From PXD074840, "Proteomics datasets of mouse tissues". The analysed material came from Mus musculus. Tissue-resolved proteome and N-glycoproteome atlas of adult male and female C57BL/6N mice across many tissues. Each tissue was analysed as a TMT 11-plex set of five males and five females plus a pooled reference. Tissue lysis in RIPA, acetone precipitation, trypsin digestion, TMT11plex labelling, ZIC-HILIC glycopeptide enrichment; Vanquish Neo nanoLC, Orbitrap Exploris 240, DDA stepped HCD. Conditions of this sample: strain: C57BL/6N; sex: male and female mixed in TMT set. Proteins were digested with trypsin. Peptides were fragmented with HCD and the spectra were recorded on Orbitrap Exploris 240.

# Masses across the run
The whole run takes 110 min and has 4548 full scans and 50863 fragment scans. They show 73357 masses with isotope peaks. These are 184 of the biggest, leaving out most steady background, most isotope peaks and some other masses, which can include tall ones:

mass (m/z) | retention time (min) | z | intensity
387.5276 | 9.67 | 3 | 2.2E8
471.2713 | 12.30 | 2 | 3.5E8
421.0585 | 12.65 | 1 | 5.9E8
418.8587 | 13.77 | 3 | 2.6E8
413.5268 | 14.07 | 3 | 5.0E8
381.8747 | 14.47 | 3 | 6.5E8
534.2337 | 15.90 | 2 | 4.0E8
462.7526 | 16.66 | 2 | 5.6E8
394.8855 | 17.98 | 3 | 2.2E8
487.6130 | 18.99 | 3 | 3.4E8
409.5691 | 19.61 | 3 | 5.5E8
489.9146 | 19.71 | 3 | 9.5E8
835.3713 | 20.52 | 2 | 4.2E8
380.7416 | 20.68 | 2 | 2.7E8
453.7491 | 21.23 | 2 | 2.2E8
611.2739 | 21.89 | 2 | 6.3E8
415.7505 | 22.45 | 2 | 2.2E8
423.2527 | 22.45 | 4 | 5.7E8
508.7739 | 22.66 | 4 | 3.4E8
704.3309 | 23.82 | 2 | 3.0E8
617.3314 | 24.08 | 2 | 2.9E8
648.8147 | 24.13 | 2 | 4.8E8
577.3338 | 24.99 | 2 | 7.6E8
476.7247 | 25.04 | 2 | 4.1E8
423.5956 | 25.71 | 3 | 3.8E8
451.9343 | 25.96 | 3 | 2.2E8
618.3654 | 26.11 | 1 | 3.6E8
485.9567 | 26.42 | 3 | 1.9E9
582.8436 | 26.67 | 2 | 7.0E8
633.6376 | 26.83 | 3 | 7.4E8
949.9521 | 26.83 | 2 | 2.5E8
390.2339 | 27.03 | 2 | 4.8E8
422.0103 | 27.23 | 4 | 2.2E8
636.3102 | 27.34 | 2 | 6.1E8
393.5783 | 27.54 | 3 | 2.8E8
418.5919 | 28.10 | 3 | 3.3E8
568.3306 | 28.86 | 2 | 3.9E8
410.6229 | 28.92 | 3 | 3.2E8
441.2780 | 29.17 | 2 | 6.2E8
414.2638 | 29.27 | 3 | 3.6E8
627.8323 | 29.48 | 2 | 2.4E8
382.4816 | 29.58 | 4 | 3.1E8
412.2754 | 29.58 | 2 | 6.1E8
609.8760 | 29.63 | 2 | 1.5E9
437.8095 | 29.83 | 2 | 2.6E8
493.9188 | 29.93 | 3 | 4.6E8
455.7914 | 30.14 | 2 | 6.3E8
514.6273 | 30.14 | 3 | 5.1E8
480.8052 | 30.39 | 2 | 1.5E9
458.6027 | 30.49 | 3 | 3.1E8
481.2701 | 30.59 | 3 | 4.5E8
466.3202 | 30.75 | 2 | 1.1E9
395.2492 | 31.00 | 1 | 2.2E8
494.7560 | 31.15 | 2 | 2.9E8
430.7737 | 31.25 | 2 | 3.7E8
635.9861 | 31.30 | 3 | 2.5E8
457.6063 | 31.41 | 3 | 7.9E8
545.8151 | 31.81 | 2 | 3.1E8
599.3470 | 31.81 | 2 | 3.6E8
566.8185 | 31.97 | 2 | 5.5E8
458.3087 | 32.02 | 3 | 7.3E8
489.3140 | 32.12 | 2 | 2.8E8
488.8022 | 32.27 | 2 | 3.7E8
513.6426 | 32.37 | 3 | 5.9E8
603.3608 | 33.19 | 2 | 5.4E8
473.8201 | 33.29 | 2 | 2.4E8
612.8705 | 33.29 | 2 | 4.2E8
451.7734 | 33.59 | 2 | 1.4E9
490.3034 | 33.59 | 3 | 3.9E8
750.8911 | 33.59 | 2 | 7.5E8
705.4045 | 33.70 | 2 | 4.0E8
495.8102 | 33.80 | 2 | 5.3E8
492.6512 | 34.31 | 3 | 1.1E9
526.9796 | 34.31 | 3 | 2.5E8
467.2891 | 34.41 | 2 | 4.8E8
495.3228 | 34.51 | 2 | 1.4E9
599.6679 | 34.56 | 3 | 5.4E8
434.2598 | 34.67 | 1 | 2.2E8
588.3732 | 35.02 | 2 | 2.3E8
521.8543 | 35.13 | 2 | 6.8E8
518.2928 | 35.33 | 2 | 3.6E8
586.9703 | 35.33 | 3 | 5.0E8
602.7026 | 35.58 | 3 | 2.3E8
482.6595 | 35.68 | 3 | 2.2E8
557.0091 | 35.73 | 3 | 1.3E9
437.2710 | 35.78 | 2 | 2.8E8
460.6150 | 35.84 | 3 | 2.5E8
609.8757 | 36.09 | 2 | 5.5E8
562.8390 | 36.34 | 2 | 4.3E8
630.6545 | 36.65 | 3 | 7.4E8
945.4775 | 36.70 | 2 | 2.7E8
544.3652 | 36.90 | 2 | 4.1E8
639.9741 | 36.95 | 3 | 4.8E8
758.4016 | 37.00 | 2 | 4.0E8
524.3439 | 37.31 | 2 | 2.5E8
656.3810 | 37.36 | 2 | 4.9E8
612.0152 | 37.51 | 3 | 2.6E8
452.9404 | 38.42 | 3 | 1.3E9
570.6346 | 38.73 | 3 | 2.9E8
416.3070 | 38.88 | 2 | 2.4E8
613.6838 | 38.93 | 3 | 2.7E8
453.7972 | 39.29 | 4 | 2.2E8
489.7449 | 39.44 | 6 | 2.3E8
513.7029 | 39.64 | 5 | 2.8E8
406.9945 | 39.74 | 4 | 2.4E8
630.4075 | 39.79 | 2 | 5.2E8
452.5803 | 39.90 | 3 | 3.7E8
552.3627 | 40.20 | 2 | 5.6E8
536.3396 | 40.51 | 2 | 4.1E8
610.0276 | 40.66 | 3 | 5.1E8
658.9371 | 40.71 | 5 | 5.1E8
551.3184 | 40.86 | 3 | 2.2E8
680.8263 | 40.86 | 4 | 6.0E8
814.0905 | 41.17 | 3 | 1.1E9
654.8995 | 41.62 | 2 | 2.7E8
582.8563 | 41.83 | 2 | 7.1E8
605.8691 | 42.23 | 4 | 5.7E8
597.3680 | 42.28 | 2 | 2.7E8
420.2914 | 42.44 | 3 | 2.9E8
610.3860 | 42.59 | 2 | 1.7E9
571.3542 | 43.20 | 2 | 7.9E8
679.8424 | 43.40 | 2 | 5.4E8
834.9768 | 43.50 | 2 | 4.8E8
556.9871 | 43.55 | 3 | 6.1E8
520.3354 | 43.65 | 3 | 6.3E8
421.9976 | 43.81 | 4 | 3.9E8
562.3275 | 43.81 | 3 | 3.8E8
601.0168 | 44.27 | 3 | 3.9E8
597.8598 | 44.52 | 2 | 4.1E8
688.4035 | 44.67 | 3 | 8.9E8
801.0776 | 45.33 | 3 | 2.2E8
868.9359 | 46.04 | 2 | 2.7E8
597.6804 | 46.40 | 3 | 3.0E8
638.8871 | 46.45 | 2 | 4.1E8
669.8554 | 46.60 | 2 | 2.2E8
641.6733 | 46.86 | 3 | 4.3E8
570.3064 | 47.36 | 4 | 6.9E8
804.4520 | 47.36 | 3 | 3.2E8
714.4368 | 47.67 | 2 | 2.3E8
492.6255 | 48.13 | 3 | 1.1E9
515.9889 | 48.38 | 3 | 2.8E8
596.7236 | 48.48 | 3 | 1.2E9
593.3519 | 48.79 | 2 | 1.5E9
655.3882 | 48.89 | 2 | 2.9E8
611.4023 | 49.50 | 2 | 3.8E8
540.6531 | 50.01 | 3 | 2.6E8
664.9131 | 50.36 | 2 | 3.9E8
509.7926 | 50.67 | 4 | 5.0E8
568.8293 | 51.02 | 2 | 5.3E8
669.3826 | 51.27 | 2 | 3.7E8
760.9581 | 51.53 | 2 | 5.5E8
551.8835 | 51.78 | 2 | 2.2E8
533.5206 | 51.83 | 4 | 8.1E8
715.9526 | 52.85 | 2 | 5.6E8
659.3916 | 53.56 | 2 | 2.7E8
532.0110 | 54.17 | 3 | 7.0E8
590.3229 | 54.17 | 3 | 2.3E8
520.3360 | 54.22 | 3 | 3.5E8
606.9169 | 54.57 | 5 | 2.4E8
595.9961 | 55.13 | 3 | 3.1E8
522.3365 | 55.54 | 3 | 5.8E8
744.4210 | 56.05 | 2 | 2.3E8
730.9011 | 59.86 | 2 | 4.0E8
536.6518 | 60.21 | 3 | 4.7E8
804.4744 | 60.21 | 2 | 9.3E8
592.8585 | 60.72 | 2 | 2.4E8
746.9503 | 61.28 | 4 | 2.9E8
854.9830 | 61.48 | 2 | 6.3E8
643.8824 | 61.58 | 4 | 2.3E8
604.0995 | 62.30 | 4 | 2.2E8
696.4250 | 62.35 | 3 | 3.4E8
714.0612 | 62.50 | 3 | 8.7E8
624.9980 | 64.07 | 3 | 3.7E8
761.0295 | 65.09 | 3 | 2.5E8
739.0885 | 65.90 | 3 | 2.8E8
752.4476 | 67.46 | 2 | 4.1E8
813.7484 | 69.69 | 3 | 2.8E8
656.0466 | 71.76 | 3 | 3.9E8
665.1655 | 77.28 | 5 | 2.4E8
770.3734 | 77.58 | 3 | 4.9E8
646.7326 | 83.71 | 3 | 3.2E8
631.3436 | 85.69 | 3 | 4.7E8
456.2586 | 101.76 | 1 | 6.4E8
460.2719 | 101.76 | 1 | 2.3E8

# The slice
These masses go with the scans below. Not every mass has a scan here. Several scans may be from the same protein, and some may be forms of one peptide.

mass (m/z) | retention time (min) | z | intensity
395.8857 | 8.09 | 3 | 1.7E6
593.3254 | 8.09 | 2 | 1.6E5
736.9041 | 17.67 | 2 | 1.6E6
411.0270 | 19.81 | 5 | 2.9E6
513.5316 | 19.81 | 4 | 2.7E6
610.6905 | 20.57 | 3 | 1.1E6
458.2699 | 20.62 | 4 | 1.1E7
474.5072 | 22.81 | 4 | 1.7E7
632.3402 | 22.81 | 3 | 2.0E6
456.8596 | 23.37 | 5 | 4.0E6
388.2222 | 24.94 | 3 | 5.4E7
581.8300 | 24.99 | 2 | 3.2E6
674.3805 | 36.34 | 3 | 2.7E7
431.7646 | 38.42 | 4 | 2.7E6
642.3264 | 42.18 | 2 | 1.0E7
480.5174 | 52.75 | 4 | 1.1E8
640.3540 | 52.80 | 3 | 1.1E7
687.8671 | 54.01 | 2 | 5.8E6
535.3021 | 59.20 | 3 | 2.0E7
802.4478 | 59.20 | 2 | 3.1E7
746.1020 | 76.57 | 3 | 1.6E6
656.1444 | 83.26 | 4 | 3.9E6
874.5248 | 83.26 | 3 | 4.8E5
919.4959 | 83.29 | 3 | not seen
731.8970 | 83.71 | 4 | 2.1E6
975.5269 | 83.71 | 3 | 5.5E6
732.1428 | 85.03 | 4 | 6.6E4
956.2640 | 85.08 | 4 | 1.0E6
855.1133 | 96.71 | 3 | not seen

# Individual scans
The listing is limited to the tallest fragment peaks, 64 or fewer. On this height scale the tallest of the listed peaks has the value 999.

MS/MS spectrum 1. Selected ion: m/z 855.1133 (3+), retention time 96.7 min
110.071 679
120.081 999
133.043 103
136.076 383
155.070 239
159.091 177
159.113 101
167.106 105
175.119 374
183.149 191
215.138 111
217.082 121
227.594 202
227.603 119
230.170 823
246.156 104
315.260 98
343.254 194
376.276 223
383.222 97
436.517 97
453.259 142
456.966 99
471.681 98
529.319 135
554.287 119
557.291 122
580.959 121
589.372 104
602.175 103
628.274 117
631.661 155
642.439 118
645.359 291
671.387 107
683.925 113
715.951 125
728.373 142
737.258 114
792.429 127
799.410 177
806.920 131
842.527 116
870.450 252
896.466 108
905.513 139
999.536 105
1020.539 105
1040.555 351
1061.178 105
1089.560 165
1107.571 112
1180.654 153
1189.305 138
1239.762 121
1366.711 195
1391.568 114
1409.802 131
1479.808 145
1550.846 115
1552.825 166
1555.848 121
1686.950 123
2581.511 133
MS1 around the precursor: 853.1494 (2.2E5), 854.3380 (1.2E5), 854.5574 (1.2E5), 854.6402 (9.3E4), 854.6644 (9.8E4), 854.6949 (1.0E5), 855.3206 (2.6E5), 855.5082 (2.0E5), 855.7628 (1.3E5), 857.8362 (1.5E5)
Explained peaks:
175.119,y1 +R
728.373,y6
799.410,y7 +A
870.450,y8 +A
1040.555,y10 +GL
343.254,b1 +(tmt)-L
645.359,b4 +AAC(cam)
792.429,b5 +F
905.513,b6 +L
1020.539,b7 +D
1107.571,b8 +S
1089.560,b8-H2O
315.260,a1
120.081,Imm-F
133.043,Imm-C(cam)
136.076,Imm-Y
230.170,tag ion
Best match: (tmt)-LAAC(cam)FLDSMATLGLAAYGYGIR [high, 99%]

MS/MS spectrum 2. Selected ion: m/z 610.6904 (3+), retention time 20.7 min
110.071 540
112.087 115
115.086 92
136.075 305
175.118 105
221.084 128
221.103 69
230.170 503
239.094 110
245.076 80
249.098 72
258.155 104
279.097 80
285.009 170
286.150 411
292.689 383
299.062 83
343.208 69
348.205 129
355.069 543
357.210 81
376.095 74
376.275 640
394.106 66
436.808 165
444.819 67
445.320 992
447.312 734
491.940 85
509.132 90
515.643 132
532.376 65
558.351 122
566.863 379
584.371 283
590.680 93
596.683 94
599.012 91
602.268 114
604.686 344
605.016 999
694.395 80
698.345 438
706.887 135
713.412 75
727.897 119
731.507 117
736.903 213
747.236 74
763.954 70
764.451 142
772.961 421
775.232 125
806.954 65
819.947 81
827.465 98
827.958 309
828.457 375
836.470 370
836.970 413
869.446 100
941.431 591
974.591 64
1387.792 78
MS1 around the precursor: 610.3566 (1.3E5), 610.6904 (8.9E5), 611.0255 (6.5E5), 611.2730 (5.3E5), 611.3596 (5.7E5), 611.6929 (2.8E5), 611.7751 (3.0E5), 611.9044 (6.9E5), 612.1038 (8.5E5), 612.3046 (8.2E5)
Explained peaks:
376.275,y1 +K(tmt)
532.376,y2 +R
445.320,y3^2 +K(tmt)
566.863,y5^2 +QD
772.961,y9^2
515.643,y9^3
286.150,b2 +(ac)-SR
698.345,b6
941.431,b8 +QD
727.897,b10^2 +K(tmt)R
436.808,y3-NH3^2
558.351,y5-NH3^2
763.954,y9-H2O^2
764.451,y9-NH3^2
258.155,a2
604.686,precursor-H2O^3
605.016,precursor-NH3^3
112.087,Imm-R-NH3
230.170,tag ion
Best match: (ac)-SRPLSDQDK(tmt)RK(tmt) [high, 99%]

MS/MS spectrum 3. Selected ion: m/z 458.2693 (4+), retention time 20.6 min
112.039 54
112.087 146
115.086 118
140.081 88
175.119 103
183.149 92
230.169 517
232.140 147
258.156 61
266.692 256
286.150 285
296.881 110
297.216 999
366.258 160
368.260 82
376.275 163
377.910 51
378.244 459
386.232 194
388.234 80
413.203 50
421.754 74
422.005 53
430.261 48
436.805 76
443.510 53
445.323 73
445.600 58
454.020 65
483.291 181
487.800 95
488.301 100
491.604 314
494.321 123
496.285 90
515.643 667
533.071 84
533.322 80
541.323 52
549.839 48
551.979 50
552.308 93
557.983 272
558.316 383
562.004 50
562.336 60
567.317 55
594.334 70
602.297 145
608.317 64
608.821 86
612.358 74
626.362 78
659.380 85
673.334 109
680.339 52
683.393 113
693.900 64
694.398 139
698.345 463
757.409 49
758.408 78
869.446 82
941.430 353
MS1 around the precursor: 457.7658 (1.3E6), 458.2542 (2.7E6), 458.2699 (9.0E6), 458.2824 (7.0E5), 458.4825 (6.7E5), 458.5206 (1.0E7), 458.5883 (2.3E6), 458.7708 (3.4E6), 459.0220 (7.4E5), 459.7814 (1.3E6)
Same neutral mass as scan 2, in a different charge state and at about the same time. The peaks in common include that scan's b2, b6, b8, y1, y3^2 and y9^3.
Explained peaks:
376.275,y1 +K(tmt)
266.692,y2^2 +R
445.323,y3^2 +K(tmt)
297.216,y3^3
378.244,y5^3 +QD
445.600,y7^3 +SD
483.291,y8^3 +L
515.643,y9^3 +P
286.150,b2 +(ac)-SR
496.285,b4 +PL
698.345,b6 +SD
941.430,b8 +QD
436.805,y3-NH3^2
494.321,y4-NH3^2
659.380,y7-NH3^2
680.339,b6-H2O
258.156,a2
413.203,int PLSD
112.087,Imm-R-NH3
230.169,tag ion
Best match: (ac)-SRPLSDQDK(tmt)RK(tmt) [high, 99%]

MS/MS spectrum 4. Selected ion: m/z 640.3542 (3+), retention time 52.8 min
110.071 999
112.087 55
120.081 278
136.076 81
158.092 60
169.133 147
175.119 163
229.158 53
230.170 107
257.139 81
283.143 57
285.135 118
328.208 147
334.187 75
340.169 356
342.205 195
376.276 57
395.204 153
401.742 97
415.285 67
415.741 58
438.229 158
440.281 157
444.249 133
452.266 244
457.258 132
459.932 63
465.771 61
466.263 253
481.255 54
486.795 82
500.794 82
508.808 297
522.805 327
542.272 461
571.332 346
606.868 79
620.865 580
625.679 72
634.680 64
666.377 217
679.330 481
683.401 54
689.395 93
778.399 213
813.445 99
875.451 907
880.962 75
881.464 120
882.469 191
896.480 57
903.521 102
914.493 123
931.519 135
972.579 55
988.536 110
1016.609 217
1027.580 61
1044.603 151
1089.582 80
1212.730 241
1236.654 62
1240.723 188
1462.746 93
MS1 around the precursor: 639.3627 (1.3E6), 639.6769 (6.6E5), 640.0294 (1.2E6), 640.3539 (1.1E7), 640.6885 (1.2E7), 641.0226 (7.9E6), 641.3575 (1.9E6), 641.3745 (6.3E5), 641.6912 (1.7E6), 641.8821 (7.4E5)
Explained peaks:
175.119,y1 +R
395.204,y3 +YG
542.272,y4 +F
679.330,y5 +H
340.169,y5^2
778.399,y6 +V
875.451,y7 +P
438.229,y7^2
988.536,y8 +L
1089.582,y9 +T
1236.654,y10 +F
1462.746,y12 +PE
229.158,b2^2 +(tmt)-AR
683.401,b4 +PE
342.205,b4^2
415.741,b5^2 +F
931.519,b6 +T
466.263,b6^2
1044.603,b7 +L
522.805,b7^2
571.332,b8^2 +P
1240.723,b9 +V
620.865,b9^2
689.395,b10^2 +H
158.092,y1-NH3
440.281,b2-NH3
666.377,b4-NH3
813.445,b5-NH3
914.493,b6-NH3
457.258,b6-H2O^2
1027.580,b7-NH3
903.521,a6
1016.609,a7
1212.730,a9
634.680,precursor-NH3^3
257.139,int HF-CO
285.135,int HF
334.187,int PVH
481.255,int PVHF
110.071,Imm-H
112.087,Imm-R-NH3
120.081,Imm-F
136.076,Imm-Y
230.170,tag ion
Best match: (tmt)-ARPEFTLPVHFYGR [high, 99%]

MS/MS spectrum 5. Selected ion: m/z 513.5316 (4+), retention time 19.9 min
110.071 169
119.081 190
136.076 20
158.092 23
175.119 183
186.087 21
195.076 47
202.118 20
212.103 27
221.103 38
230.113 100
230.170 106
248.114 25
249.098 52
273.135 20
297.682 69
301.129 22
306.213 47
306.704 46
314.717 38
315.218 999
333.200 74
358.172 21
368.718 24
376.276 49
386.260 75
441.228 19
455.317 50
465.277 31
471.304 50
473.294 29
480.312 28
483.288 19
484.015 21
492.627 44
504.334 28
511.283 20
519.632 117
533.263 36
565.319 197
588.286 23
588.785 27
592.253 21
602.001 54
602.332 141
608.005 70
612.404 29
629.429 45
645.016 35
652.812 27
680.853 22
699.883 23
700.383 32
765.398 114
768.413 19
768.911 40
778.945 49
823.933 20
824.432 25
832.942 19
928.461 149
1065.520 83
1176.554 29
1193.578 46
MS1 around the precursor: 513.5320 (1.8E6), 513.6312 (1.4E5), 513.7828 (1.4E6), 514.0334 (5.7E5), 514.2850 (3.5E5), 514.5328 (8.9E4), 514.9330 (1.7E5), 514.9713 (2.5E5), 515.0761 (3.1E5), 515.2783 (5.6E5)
Explained peaks:
175.119,y1 +R
629.429,y3 +PK(tmt)
315.218,y3^2
465.277,y7^3
778.945,y8^2 +Y
519.632,y8^3
565.319,y9^3 +H
608.005,y10^3 +Q
230.113,b2 +TQ
358.172,b3 +Q
158.092,y1-NH3
612.404,y3-NH3
306.704,y3-NH3^2
212.103,b2-H2O
202.118,a2
273.135,int HY-CO
301.129,int HY
455.317,int PK(tmt)
473.294,int K(tmt)D
592.253,int QHYY
602.332,int EK(tmt)D
765.398,int YEK(tmt)D
110.071,Imm-H
136.076,Imm-Y
230.170,tag ion
Best match: TQQHYYEK(tmt)DPK(tmt)R [high, 99%]

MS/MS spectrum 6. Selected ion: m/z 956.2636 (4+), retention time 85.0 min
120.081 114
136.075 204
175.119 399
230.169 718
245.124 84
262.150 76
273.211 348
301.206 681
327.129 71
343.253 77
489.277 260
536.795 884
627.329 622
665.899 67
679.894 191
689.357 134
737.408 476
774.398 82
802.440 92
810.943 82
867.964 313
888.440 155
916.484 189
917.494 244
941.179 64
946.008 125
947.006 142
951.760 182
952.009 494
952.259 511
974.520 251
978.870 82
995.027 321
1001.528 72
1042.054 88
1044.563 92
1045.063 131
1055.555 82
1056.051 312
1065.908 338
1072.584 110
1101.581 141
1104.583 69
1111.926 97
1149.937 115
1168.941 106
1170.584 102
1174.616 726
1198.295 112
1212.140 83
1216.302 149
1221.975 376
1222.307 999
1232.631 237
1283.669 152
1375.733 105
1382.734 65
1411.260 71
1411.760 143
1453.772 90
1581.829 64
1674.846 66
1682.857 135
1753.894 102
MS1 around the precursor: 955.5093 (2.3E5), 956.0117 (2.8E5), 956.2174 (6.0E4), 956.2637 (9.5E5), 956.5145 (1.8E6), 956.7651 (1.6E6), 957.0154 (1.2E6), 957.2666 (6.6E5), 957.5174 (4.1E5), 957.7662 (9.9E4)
Explained peaks:
175.119,y1 +R
262.150,y2 +S
489.277,y4 +NI
689.357,y6 +AE
802.440,y7 +L
916.484,y8 +N
1072.584,y9 +R
536.795,y9^2
995.027,y18^2
1044.563,y19^2 +V
1101.581,y20^2 +N
1232.631,y22^2 +DF
1411.260,y23^2 +K(tmt)
941.179,y23^3
978.870,y24^3 +L
1065.908,y26^3 +FN
1174.616,y29^3 +PND
301.206,b1 +(tmt)-A
627.329,b4 +PND
774.398,b5 +F
888.440,b6 +N
1001.528,b7 +L
679.894,b8^2 +K(tmt)
737.408,b9^2 +D
810.943,b10^2 +F
867.964,b11^2 +N
917.494,b12^2 +V
946.008,b13^2 +G
974.520,b14^2 +G
1056.051,b15^2 +Y
1212.140,b18^2 +IQA
1375.733,b21^2 +VLD
1453.772,b22^2 +R
1111.926,b26^3
1149.937,b27^3 +N
245.124,y2-NH3
1055.555,y9-NH3
1170.584,y10-NH3
1283.669,y11-NH3
1382.734,y12-NH3
1581.829,y14-NH3
273.211,a1
951.760,precursor-H2O^4
952.009,precursor-NH3^4
327.129,int PND
120.081,Imm-F
136.075,Imm-Y
230.169,tag ion
952.259,precursor-NH3^4 13C
1045.063,y19^2 13C
1411.760,y23^2 13C
Best match: (tmt)-APNDFNLK(tmt)DFNVGGYIQAVLDRNLAENISR [high, 99%]

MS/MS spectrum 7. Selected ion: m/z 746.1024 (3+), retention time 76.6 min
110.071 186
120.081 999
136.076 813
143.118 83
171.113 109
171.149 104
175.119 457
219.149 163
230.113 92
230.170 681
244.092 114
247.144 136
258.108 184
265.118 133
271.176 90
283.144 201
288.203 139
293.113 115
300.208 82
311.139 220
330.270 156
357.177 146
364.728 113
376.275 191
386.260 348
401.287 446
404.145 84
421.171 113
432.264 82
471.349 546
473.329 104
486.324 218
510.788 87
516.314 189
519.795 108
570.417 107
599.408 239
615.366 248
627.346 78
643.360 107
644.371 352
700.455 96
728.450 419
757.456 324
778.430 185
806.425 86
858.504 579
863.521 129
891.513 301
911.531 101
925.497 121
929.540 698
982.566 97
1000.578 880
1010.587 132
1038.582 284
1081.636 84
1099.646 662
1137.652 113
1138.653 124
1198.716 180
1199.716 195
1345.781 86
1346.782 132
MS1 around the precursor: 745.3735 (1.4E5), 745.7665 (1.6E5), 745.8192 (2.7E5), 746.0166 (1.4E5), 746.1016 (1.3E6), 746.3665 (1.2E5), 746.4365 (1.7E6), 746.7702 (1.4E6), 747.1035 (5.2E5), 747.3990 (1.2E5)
Explained peaks:
175.119,y1 +R
288.203,y2 +I
401.287,y3 +I
516.314,y4 +D
644.371,y5 +Q
757.456,y6 +L
858.504,y7 +T
929.540,y8 +A
1000.578,y9 +A
1099.646,y10 +V
1198.716,y11 +V
1345.781,y12 +F
471.349,b2 +LK(tmt)
599.408,b3 +Q
300.208,b3^2
728.450,b4 +E
364.728,b4^2
891.513,b5 +Y
1038.582,b6 +F
519.795,b6^2
1137.652,b7 +V
271.176,y2-NH3
627.346,y5-NH3
911.531,y8-H2O
982.566,y9-H2O
1081.636,y10-H2O
510.788,b6-H2O^2
700.455,a4
863.521,a5
1010.587,a6
143.118,int VA-CO
171.113,int VA
219.149,int FV-CO
230.113,int QE-CO
244.092,int QD
247.144,int FV
258.108,int QE
265.118,int EY-CO
283.144,int YF-CO
293.113,int EY
311.139,int YF
357.177,int LQD
421.171,int QEY
486.324,int K(tmt)Q
615.366,int K(tmt)QE
778.430,int K(tmt)QEY
120.081,Imm-F
136.076,Imm-Y
230.170,tag ion
1138.653,b7 13C
1199.716,y11 13C
1346.782,y12 13C
Best match: LK(tmt)QEYFVVAATLQDIIR [high, 99%]

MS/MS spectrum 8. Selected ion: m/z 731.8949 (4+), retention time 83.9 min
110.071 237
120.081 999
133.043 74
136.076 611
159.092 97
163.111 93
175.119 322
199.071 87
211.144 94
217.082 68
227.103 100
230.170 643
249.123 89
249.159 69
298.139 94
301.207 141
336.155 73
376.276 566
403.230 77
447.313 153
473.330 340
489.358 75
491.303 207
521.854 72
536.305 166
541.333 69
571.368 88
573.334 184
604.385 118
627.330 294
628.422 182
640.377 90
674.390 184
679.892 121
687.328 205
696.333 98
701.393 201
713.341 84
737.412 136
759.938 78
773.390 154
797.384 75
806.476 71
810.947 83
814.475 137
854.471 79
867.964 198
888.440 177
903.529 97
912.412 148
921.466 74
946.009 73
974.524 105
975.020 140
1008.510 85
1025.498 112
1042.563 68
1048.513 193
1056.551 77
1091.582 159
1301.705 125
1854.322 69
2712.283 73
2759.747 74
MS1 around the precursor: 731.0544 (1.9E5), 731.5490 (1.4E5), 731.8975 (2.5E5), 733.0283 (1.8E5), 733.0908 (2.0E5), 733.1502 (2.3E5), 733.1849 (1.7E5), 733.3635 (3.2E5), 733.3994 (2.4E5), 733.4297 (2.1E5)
Compared with scan 6, this peptide measures about 897.47 Da lighter. The peaks in common include scan 6's b6, b8^2, b9^2, b10^2, b11^2, b13^2, b14^2 and y1.
Explained peaks:
175.119,y1 +R
403.230,y3 +LD
573.334,y5 +AV
701.393,y6 +Q
814.475,y7 +I
1091.582,y10 +GGY
301.207,b1 +(tmt)-A
627.330,b4 +PND
888.440,b6 +FN
679.892,b8^2 +LK(tmt)
737.412,b9^2 +D
810.947,b10^2 +F
867.964,b11^2 +N
946.009,b13^2 +VG
974.524,b14^2 +G
120.081,Imm-F
136.076,Imm-Y
230.170,tag ion
975.020,b14^2 13C
Best match: (tmt)-APNDFNLK(tmt)DFNVGGYIQAVLDR [high, 99%]

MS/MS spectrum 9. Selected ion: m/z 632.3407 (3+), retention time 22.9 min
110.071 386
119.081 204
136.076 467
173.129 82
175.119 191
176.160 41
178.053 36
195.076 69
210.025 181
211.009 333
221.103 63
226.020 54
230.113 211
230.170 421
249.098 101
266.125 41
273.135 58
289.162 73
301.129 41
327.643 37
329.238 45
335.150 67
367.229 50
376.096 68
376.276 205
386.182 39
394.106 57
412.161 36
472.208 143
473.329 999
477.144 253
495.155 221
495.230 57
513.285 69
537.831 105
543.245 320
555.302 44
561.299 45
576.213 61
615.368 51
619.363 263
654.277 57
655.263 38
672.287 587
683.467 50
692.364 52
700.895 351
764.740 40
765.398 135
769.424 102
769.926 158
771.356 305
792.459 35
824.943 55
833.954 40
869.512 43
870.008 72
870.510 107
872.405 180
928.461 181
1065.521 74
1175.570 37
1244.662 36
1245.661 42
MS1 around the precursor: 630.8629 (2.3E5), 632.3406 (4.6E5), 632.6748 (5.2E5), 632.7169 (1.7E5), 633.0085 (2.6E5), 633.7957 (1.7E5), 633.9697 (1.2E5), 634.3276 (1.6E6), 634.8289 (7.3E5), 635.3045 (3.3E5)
Compared with scan 5, the neutral mass is about 156.10 Da lighter. The peaks in common include that scan's b2. Moved by the same mass, divided by the ion's charge: that scan's y3 to 473.329 (y2 here), y8^2 to 700.895 (y7^2 here), y9^3 to 513.285 (y8^3 here).
Explained peaks:
376.276,y1 +K(tmt)
473.329,y2 +P
537.831,y5^2 +EK(tmt)D
619.363,y6^2 +Y
700.895,y7^2 +Y
769.424,y8^2 +H
513.285,y8^3
230.113,b2 +TQ
495.230,b4 +QH
824.943,y9-NH3^2
765.398,int YEK(tmt)D
110.071,Imm-H
136.076,Imm-Y
230.170,tag ion
769.926,y8^2 13C
Best match: TQQHYYEK(tmt)DPK(tmt) [high, 99%]

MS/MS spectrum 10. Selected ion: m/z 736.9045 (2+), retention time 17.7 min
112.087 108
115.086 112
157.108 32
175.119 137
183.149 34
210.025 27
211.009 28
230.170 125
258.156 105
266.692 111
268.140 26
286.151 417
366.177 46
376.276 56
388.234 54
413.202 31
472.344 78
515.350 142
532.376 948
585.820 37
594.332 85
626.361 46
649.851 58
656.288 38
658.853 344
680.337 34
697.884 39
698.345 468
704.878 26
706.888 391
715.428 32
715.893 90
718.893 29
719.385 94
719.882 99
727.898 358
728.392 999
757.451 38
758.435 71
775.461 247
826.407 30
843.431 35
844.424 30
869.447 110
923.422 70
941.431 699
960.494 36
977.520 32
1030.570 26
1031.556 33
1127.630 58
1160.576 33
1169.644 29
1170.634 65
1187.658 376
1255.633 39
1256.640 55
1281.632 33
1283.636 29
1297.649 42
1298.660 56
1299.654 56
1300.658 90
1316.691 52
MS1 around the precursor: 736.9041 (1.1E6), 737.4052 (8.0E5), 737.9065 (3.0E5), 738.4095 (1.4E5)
Relative to scan 3, this peptide measures about 357.25 Da lighter. Shared peaks include that scan's b2, b6 and b8.
Explained peaks:
175.119,y1 +R
532.376,y2 +K(tmt)
775.461,y4 +QD
977.520,y6 +SD
1187.658,y8 +PL
594.332,y8^2
286.151,b2 +(ac)-SR
698.345,b6
826.407,b7 +Q
941.431,b8 +D
649.851,b9^2 +K(tmt)
157.108,y1-H2O
515.350,y2-NH3
757.451,y4-H2O
758.435,y4-NH3
960.494,y6-NH3
1169.644,y8-H2O
1170.634,y8-NH3
585.820,y8-NH3^2
268.140,b2-H2O
366.177,b3-NH3
680.337,b6-H2O
923.422,b8-H2O
258.156,a2
727.898,precursor-H2O^2
728.392,precursor-NH3^2
413.202,int PLSD
656.288,int PLSDQD
112.087,Imm-R-NH3
230.170,tag ion
Best match: (ac)-SRPLSDQDK(tmt)R [high, 99%]

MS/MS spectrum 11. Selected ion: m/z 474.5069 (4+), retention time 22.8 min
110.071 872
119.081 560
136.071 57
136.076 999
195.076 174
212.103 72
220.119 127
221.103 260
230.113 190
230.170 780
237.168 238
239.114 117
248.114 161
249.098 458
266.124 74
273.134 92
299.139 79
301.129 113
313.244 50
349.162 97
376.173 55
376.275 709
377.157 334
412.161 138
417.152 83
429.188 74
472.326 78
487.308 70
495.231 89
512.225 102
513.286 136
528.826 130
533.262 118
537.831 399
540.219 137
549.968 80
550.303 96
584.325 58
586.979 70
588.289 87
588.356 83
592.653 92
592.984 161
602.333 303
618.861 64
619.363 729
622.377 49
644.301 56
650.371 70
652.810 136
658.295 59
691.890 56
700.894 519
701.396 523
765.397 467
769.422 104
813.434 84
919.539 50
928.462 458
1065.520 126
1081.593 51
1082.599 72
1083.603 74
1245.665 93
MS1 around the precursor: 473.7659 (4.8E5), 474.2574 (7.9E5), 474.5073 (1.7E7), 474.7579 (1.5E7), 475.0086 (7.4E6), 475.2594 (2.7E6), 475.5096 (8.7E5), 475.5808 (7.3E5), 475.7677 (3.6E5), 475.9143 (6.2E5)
Same neutral mass as scan 9, in a different charge state and at about the same time. Recurring here: that scan's b2, b4, y1, y5^2, y6^2, y7^2, y8^2 and y8^3.
Explained peaks:
376.275,y1 +K(tmt)
237.168,y2^2 +P
588.356,y3 +D
537.831,y5^2 +EK(tmt)
619.363,y6^2 +Y
700.894,y7^2 +Y
769.422,y8^2 +H
513.286,y8^3
230.113,b2 +TQ
495.231,b4 +QH
658.295,b5 +Y
528.826,y5-H2O^2
691.890,y7-H2O^2
212.103,b2-H2O
239.114,b4-H2O^2
266.124,int QH
273.134,int HY-CO
301.129,int HY
429.188,int QHY
487.308,int EK(tmt)
584.325,int EK(tmt)D-H2O
602.333,int EK(tmt)D
650.371,int YEK(tmt)
765.397,int YEK(tmt)D
813.434,int YYEK(tmt)
110.071,Imm-H
136.076,Imm-Y
230.170,tag ion
701.396,y7^2 13C
Best match: TQQHYYEK(tmt)DPK(tmt) [high, 99%]

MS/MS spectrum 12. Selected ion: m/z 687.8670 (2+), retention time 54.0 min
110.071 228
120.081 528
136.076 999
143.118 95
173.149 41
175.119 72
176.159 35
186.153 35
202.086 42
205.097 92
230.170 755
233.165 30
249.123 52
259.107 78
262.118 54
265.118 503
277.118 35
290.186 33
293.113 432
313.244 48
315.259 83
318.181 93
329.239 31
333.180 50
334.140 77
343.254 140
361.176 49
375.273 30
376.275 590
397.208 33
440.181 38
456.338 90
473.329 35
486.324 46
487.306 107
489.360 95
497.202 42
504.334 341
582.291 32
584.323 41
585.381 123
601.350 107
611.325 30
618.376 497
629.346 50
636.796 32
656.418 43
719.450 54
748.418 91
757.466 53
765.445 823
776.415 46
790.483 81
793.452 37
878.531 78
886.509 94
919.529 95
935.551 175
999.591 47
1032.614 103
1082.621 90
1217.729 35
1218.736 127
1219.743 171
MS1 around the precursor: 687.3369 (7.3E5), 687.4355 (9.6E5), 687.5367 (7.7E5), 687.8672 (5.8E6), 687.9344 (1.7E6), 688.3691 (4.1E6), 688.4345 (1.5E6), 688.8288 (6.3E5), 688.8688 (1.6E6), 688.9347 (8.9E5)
Explained peaks:
376.275,y1 +K(tmt)
504.334,y2 +Q
618.376,y3 +N
765.445,y4 +F
878.531,y5 +I
935.551,y6 +G
1082.621,y7 +F
293.113,b2 +YE
440.181,b3 +F
497.202,b4 +G
486.324,y2-H2O
487.306,y2-NH3
601.350,y3-NH3
748.418,y4-NH3
265.118,a2
205.097,int FG
249.123,int EF-CO
259.107,int EF-H2O
262.118,int FN
277.118,int EF
318.181,int FGI
334.140,int EFG
120.081,Imm-F
136.076,Imm-Y
230.170,tag ion
Best match: YEFGIFNQK(tmt) [high, 99%]

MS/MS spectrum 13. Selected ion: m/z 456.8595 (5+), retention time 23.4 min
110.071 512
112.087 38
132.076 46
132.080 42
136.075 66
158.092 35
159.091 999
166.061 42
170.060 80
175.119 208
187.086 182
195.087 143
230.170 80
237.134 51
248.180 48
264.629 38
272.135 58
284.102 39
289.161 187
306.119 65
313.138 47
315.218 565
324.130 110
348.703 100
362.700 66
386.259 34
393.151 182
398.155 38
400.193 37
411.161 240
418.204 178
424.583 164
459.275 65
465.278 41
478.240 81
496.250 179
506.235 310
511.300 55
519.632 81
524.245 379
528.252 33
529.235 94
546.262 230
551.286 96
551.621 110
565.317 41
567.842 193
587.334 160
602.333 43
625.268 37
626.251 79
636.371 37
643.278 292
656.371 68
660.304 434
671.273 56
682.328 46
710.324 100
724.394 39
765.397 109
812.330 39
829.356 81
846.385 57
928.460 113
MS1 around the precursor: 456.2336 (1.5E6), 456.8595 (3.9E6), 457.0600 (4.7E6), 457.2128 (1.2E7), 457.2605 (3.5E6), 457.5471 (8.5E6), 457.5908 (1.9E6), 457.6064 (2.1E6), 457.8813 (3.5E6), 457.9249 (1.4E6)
Against scan 5, the neutral mass is about 229.16 Da heavier. Recurring here: scan 5's y1, y3^2, y7^3, y8^3 and y9^3. Moved by the same mass: scan 5's b2 to 459.275, b3 to 587.334.
Explained peaks:
175.119,y1 +R
315.218,y3^2 +PK(tmt)
465.278,y7^3
519.632,y8^3 +Y
565.317,y9^3 +H
459.275,b2 +(tmt)-TQ
587.334,b3 +Q
724.394,b4 +H
362.700,b4^2
551.286,b9^3
158.092,y1-NH3
602.333,int EK(tmt)D
765.397,int YEK(tmt)D
110.071,Imm-H
112.087,Imm-R-NH3
136.075,Imm-Y
230.170,tag ion
551.621,b9^3 13C
Best match: (tmt)-TQQHYYEK(tmt)DPK(tmt)R [high, 98%]

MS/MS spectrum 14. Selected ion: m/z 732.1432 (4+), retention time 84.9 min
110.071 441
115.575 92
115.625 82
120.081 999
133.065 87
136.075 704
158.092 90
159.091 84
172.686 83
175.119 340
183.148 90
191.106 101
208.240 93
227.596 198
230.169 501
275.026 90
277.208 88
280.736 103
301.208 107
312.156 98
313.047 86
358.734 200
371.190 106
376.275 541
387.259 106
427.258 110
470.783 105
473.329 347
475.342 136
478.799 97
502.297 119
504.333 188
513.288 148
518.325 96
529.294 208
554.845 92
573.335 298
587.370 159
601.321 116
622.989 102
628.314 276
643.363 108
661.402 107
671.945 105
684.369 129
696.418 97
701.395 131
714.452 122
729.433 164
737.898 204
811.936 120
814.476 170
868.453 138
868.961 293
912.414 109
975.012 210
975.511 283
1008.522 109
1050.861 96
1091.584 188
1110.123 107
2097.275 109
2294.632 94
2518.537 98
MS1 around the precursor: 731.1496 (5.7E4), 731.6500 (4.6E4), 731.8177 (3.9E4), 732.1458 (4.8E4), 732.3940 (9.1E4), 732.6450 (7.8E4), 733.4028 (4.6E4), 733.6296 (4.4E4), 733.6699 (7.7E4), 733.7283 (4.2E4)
Compared with scan 8, this peptide measures about 0.99 Da heavier. Recurring here: scan 8's b1, y1, y5, y6, y7 and y10. Shifted by that mass, divided by the ion's charge: scan 8's b4 to 628.314, b9^2 to 737.898, b11^2 to 868.453, b14^2 to 975.012.
Explained peaks:
175.119,y1 +R
502.297,y4 +VLD
573.335,y5 +A
701.395,y6 +Q
814.476,y7 +I
1091.584,y10 +GGY
301.208,b1 +(tmt)-A
513.288,b3 +PN(deam)
628.314,b4 +D
737.898,b9^2
868.453,b11^2 +FN
975.012,b14^2 +VGG
158.092,y1-NH3
684.369,y6-NH3
120.081,Imm-F
136.075,Imm-Y
230.169,tag ion
975.511,b14^2 13C
Best match: (tmt)-APN(deam)DFNLK(tmt)DFNVGGYIQAVLDR [high, 98%]

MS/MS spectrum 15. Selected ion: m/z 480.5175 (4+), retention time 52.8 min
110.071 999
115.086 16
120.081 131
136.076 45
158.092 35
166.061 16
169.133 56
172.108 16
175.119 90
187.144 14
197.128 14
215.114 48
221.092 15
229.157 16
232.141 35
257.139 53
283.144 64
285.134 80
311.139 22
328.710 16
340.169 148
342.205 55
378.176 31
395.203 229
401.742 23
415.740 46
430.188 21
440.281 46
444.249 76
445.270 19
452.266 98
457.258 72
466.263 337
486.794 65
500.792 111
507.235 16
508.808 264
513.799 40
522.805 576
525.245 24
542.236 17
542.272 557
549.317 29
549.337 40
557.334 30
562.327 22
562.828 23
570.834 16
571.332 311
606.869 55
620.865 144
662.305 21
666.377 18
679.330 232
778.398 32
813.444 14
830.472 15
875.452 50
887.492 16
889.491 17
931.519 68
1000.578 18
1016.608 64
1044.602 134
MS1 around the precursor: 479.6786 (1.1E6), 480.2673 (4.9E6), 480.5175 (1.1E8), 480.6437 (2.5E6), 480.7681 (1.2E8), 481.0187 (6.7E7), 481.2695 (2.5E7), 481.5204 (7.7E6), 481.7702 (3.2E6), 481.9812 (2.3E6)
The same neutral mass as scan 4, at another charge and at about the same time. The peaks in common include that scan's b9^2, y1, y3, y4, y5, y5^2, y6 and y7.
Explained peaks:
175.119,y1 +R
232.141,y2 +G
395.203,y3 +Y
542.272,y4 +F
679.330,y5 +H
340.169,y5^2
778.398,y6 +V
875.452,y7 +P
229.157,b2^2 +(tmt)-AR
342.205,b4^2 +PE
830.472,b5 +F
415.740,b5^2
931.519,b6 +T
466.263,b6^2
1044.602,b7 +L
522.805,b7^2
571.332,b8^2 +P
620.865,b9^2 +V
158.092,y1-NH3
215.114,y2-NH3
378.176,y3-NH3
525.245,y4-NH3
662.305,y5-NH3
440.281,b2-NH3
666.377,b4-NH3
813.444,b5-NH3
457.258,b6-H2O^2
513.799,b7-H2O^2
562.327,b8-H2O^2
1016.608,a7
169.133,int PV-CO
197.128,int PV
221.092,int YG
257.139,int HF-CO
283.144,int FY-CO
285.134,int HF
311.139,int FY
110.071,Imm-H
120.081,Imm-F
136.076,Imm-Y
562.828,b8-H2O^2 13C
Best match: (tmt)-ARPEFTLPVHFYGR [high, 99%]

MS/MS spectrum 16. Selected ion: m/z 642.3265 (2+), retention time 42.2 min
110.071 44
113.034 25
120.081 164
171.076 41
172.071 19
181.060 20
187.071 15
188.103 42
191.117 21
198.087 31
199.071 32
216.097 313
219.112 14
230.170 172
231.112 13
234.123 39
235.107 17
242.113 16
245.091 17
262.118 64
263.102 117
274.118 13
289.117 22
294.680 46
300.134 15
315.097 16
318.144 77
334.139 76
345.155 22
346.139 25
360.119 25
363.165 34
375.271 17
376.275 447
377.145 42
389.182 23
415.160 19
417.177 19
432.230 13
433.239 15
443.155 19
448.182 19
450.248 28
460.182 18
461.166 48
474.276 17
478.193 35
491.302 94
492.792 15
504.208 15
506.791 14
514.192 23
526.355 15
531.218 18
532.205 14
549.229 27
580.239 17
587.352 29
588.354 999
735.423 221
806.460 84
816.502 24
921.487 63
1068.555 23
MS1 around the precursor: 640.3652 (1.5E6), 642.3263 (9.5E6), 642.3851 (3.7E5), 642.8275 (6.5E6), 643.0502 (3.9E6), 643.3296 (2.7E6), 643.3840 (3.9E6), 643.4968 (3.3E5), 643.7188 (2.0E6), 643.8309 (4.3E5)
Explained peaks:
376.275,y1 +K(tmt)
491.302,y2 +D
588.354,y3 +P
735.423,y4 +F
806.460,y5 +A
921.487,y6 +D
1068.555,y7 +F
216.097,b2 +TN
363.165,b3 +F
478.193,b4 +D
549.229,b5 +A
474.276,y2-NH3
198.087,b2-H2O
199.071,b2-NH3
345.155,b3-H2O
346.139,b3-NH3
460.182,b4-H2O
461.166,b4-NH3
531.218,b5-H2O
532.205,b5-NH3
188.103,a2
187.071,int DA
191.117,int AF-CO
219.112,int AF
234.123,int NF-CO
235.107,int FD-CO
262.118,int NF
263.102,int FD
334.139,int FDA
377.145,int NFD
448.182,int NFDA
120.081,Imm-F
230.170,tag ion
Best match: TNFDAFPDK(tmt) [high, 99%]

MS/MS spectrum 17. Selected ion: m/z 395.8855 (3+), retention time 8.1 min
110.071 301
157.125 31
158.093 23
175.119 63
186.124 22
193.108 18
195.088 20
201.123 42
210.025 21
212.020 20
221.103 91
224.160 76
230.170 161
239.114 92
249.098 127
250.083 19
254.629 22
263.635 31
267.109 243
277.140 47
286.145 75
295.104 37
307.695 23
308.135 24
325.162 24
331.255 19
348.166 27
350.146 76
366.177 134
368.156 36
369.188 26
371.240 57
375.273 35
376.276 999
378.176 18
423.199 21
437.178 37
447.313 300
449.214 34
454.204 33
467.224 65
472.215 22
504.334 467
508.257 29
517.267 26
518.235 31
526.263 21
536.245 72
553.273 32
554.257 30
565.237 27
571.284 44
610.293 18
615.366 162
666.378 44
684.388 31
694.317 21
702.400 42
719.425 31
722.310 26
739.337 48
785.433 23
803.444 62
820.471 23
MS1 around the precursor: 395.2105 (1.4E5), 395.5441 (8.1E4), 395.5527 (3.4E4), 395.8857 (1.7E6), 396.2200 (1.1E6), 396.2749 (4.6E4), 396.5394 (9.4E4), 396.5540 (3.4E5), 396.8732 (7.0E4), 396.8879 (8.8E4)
Explained peaks:
376.276,y1 +K(tmt)
447.313,y2 +A
224.160,y2^2
504.334,y3 +G
719.425,y5 +SQ
820.471,y6 +T
366.177,b3 +VEH
467.224,b4 +T
554.257,b5 +S
739.337,b7 +QG
615.366,y4-NH3
702.400,y5-NH3
803.444,y6-NH3
348.166,b3-H2O
449.214,b4-H2O
536.245,b5-H2O
722.310,b7-NH3
201.123,a2
526.263,a5
221.103,int HT-H2O
239.114,int HT
249.098,int EH-H2O
267.109,int EH
350.146,int EHT-H2O
368.156,int EHT
454.204,int HTSQ
110.071,Imm-H
230.170,tag ion
Best match: VEHTSQGAK(tmt) [high, 99%]

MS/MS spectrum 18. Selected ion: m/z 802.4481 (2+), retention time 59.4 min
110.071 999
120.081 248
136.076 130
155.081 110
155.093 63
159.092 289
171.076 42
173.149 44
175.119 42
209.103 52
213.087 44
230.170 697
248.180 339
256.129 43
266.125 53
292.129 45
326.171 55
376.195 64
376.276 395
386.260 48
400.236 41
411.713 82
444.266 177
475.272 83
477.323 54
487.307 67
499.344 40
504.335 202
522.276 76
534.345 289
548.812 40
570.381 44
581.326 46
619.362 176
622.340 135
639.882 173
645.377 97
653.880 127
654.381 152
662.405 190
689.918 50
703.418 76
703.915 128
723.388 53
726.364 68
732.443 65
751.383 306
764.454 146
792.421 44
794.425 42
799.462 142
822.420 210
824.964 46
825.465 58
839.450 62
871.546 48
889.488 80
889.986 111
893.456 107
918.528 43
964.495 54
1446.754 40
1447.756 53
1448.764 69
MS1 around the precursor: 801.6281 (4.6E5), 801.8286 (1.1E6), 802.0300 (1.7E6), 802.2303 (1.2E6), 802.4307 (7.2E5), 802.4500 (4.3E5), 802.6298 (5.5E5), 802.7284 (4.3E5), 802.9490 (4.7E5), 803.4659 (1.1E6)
Compared with scan 12, the neutral mass is about 229.16 Da heavier. The peaks in common include that scan's y1 and y2. Moved by the same mass: that scan's b2 to 522.276, b4 to 726.364.
Explained peaks:
376.276,y1 +K(tmt)
504.335,y2 +Q
522.276,b2 +(tmt)-YE
726.364,b4 +FG
839.450,b5 +I
487.307,y2-NH3
918.528,y6-NH3
120.081,Imm-F
136.076,Imm-Y
230.170,tag ion
Best match: (tmt)-YEFGIFNQK(tmt) [high, 99%]

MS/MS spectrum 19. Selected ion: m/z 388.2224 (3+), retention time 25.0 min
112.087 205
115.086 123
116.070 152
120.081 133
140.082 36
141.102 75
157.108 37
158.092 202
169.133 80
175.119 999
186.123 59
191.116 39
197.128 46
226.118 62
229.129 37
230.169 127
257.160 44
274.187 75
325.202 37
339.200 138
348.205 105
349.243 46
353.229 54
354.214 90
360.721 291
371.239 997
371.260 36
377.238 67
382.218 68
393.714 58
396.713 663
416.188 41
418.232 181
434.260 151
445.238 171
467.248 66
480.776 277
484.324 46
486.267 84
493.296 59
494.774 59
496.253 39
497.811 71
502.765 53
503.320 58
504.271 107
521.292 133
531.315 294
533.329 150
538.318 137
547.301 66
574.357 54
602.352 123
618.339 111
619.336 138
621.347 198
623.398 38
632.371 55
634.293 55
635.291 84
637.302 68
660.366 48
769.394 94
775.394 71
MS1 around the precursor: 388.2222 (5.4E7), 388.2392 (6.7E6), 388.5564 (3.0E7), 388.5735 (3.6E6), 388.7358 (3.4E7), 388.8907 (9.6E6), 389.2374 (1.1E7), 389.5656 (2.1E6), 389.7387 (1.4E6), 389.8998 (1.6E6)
Explained peaks:
175.119,y1 +R
274.187,y2 +V
371.239,y3 +P
186.123,y3^2
486.267,y4 +D
393.714,y7^2 +GSR
377.238,b1 +(tmt)-F
434.260,b2 +G
521.292,b3 +S
339.200,b4^2 +R
396.713,b5^2 +D
445.238,b6^2 +P
494.774,b7^2 +V
157.108,y1-H2O
158.092,y1-NH3
257.160,y2-NH3
353.229,y3-H2O
354.214,y3-NH3
769.394,y7-NH3
660.366,b4-NH3
775.394,b5-NH3
349.243,a1
493.296,a3
382.218,precursor-H2O^3
169.133,int PV-CO
197.128,int PV
416.188,int GSRD
112.087,Imm-R-NH3
120.081,Imm-F
230.169,tag ion
Best match: (tmt)-FGSRDPVR [high, 99%]

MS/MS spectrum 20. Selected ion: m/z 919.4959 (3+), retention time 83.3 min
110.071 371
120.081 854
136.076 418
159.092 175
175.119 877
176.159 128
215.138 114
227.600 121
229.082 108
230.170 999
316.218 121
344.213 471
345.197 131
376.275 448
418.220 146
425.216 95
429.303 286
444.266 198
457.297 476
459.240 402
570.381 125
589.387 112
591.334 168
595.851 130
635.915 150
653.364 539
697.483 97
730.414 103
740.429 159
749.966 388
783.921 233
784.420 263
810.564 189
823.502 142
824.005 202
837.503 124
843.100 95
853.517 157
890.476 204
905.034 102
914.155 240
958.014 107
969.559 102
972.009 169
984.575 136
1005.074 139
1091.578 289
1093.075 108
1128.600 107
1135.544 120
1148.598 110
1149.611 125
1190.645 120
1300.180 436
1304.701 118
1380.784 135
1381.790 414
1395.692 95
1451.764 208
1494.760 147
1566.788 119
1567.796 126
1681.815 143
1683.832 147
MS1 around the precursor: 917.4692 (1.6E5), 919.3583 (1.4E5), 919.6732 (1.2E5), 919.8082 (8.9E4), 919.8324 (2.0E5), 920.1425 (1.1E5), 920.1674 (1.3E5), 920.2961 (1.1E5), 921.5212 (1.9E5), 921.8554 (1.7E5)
Compared with scan 8, the neutral mass is about 168.08 Da lighter. Recurring here: scan 8's y1 and y10. Moved by the same mass, divided by the ion's charge: that scan's b4 to 459.240 (b2 here), b8^2 to 595.851 (b6^2 here), b9^2 to 653.364 (b7^2 here), b11^2 to 783.921 (b9^2 here), b14^2 to 890.476 (b12^2 here).
Explained peaks:
175.119,y1 +R
1091.578,y10
1190.645,y11 +V
1304.701,y12 +N
1451.764,y13 +F
1566.788,y14 +D
344.213,b1 +(tmt)-N
459.240,b2 +D
595.851,b6^2
653.364,b7^2 +D
783.921,b9^2 +FN
890.476,b12^2 +VGG
972.009,b13^2 +Y
316.218,a1
120.081,Imm-F
136.076,Imm-Y
230.170,tag ion
784.420,b9^2 13C
1567.796,y14 13C
Best match: (tmt)-NDFNLK(tmt)DFNVGGYIQAVLDR [high, 99%]

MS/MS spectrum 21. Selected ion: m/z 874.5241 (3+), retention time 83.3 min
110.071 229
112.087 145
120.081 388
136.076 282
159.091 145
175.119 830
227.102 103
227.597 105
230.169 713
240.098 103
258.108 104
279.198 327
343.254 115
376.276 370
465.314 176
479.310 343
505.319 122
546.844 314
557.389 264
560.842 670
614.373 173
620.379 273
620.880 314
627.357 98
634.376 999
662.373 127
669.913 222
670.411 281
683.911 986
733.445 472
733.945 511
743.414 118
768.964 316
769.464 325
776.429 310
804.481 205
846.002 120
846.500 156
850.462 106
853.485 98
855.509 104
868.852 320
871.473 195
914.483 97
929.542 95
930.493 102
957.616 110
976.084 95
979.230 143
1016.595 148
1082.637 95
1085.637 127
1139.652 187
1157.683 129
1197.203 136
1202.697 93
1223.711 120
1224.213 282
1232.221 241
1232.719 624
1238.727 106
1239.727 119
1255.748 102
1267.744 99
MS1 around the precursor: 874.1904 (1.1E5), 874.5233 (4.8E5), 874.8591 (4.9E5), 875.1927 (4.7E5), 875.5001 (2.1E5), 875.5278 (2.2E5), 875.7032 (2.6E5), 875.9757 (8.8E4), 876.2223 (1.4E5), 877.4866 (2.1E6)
Explained peaks:
175.119,y1 +R
557.389,y4 +IIR
279.198,y4^2
1085.637,y9
1255.748,y11 +VA
343.254,b1 +(tmt)-L
957.616,b4 +K(tmt)QE
479.310,b4^2
560.842,b5^2 +Y
1267.744,b6 +F
634.376,b6^2
683.911,b7^2 +V
733.445,b8^2 +V
768.964,b9^2 +A
804.481,b10^2 +A
1224.213,b17^2
1139.652,y10-NH3
1238.727,y11-NH3
846.002,b11-H2O^2
868.852,precursor-NH3^3
240.098,int QE-H2O
258.108,int QE
112.087,Imm-R-NH3
120.081,Imm-F
136.076,Imm-Y
230.169,tag ion
733.945,b8^2 13C
769.464,b9^2 13C
846.500,b11-H2O^2 13C
1239.727,y11-NH3 13C
Best match: (tmt)-LK(tmt)QEYFVVAATLQDIIRR [high, 99%]

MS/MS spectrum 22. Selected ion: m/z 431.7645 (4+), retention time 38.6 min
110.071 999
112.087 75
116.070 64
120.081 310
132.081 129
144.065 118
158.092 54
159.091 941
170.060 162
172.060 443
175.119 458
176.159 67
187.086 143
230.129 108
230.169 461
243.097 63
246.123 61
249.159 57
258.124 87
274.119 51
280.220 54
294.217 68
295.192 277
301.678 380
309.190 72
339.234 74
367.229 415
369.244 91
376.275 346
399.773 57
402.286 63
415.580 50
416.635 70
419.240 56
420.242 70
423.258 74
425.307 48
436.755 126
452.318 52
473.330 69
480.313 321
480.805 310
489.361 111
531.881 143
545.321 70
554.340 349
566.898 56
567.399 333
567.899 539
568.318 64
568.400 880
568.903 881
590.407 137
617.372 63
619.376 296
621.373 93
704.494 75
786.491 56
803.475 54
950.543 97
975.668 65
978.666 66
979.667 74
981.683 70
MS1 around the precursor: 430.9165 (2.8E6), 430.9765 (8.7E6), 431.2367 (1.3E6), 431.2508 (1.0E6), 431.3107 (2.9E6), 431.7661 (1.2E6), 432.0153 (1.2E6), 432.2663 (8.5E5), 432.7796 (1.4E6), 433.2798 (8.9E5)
Explained peaks:
175.119,y1 +R
480.805,y6^2
554.340,y7^2 +F
415.580,y8^3 +H
367.229,b1 +(tmt)-H
480.313,b2 +L
617.372,b3 +H
309.190,b3^2
158.092,y1-NH3
339.234,a1
452.318,a2
110.071,Imm-H
112.087,Imm-R-NH3
120.081,Imm-F
230.169,tag ion
Best match: (tmt)-HLHFTLVK(tmt)DR [high, 98%]

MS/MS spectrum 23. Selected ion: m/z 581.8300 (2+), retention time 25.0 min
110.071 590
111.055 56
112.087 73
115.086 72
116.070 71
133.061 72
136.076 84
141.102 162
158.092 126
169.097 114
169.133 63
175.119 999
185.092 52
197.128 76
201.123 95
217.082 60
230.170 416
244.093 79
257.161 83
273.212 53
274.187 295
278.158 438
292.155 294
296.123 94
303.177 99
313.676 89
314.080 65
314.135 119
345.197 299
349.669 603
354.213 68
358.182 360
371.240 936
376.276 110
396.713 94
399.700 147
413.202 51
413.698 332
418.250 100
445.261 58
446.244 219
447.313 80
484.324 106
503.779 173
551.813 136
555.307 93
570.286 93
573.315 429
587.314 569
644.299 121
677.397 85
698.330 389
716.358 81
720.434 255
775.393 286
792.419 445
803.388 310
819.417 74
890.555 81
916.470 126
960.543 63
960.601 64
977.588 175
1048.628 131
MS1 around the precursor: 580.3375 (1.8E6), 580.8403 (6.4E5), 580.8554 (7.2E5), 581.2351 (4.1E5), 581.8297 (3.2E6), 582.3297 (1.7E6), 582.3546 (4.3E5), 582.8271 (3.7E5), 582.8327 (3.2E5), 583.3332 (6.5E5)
Same neutral mass as scan 19, in a different charge state and at about the same time. Shared peaks include scan 19's b5^2, y1, y2 and y3.
Explained peaks:
175.119,y1 +R
274.187,y2 +V
371.240,y3 +P
677.397,b4
792.419,b5 +D
396.713,b5^2
158.092,y1-NH3
257.161,y2-NH3
354.213,y3-NH3
775.393,b5-NH3
573.315,precursor-NH3^2
112.087,Imm-R-NH3
230.170,tag ion
Best match: (tmt)-FGSRDPVR [fairly high, 90%]

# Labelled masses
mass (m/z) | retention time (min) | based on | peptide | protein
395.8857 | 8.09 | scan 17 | VEHTSQGAK(tmt) | Pygm
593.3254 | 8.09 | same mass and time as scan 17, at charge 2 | VEHTSQGAK(tmt) | Pygm
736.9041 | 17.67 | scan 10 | (ac)-SRPLSDQDK(tmt)R | Pygm
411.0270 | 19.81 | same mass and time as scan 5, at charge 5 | TQQHYYEK(tmt)DPK(tmt)R | Pygm
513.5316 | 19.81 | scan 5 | TQQHYYEK(tmt)DPK(tmt)R | Pygm
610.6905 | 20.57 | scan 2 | (ac)-SRPLSDQDK(tmt)RK(tmt) | Pygm
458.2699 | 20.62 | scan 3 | (ac)-SRPLSDQDK(tmt)RK(tmt) | Pygm
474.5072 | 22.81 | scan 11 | TQQHYYEK(tmt)DPK(tmt) | Pygm
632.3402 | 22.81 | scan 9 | TQQHYYEK(tmt)DPK(tmt) | Pygm
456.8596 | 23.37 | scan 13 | (tmt)-TQQHYYEK(tmt)DPK(tmt)R | Pygm
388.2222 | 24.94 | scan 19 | (tmt)-FGSRDPVR | Pygm
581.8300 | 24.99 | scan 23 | (tmt)-FGSRDPVR | Pygm
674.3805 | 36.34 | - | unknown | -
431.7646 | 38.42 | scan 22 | (tmt)-HLHFTLVK(tmt)DR | Pygm (or a close relative)
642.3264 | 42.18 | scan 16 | TNFDAFPDK(tmt) | Pygm
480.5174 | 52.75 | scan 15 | (tmt)-ARPEFTLPVHFYGR | Pygm
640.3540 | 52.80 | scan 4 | (tmt)-ARPEFTLPVHFYGR | Pygm
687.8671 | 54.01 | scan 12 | YEFGIFNQK(tmt) | Pygm (or a close relative)
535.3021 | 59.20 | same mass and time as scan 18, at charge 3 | (tmt)-YEFGIFNQK(tmt) | Pygm (or a close relative)
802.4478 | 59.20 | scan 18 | (tmt)-YEFGIFNQK(tmt) | Pygm (or a close relative)
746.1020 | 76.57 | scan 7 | LK(tmt)QEYFVVAATLQDIIR | Pygm (or a close relative)
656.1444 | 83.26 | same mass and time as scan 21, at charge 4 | (tmt)-LK(tmt)QEYFVVAATLQDIIRR | Pygm (or a close relative)
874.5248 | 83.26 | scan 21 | (tmt)-LK(tmt)QEYFVVAATLQDIIRR | Pygm (or a close relative)
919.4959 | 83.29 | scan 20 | (tmt)-NDFNLK(tmt)DFNVGGYIQAVLDR | Pygm
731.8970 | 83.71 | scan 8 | (tmt)-APNDFNLK(tmt)DFNVGGYIQAVLDR | Pygm
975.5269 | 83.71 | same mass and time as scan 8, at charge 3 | (tmt)-APNDFNLK(tmt)DFNVGGYIQAVLDR | Pygm
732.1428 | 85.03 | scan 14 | (tmt)-APN(deam)DFNLK(tmt)DFNVGGYIQAVLDR | Pygm
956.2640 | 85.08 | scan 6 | (tmt)-APNDFNLK(tmt)DFNVGGYIQAVLDRNLAENISR | Pygm
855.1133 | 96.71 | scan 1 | (tmt)-LAAC(cam)FLDSMATLGLAAYGYGIR | Pygm (or a close relative)

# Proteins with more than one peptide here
- Scans 1, 2, 3, 4, 5, 6, 7, 8, 9, 10, 11, 12, 13, 14, 15, 16, 17, 18, 19, 20, 21, 22 and 23: 16 peptides of Glycogen phosphorylase, muscle form (Pygm, Q9WUB3). These scans cover residues 2-12, 35-44, 71-82, 140-170, 193-215, 249-278, 294-311 and 317-333 of its 842 residues. 5 of the peptides could also come from a close relative.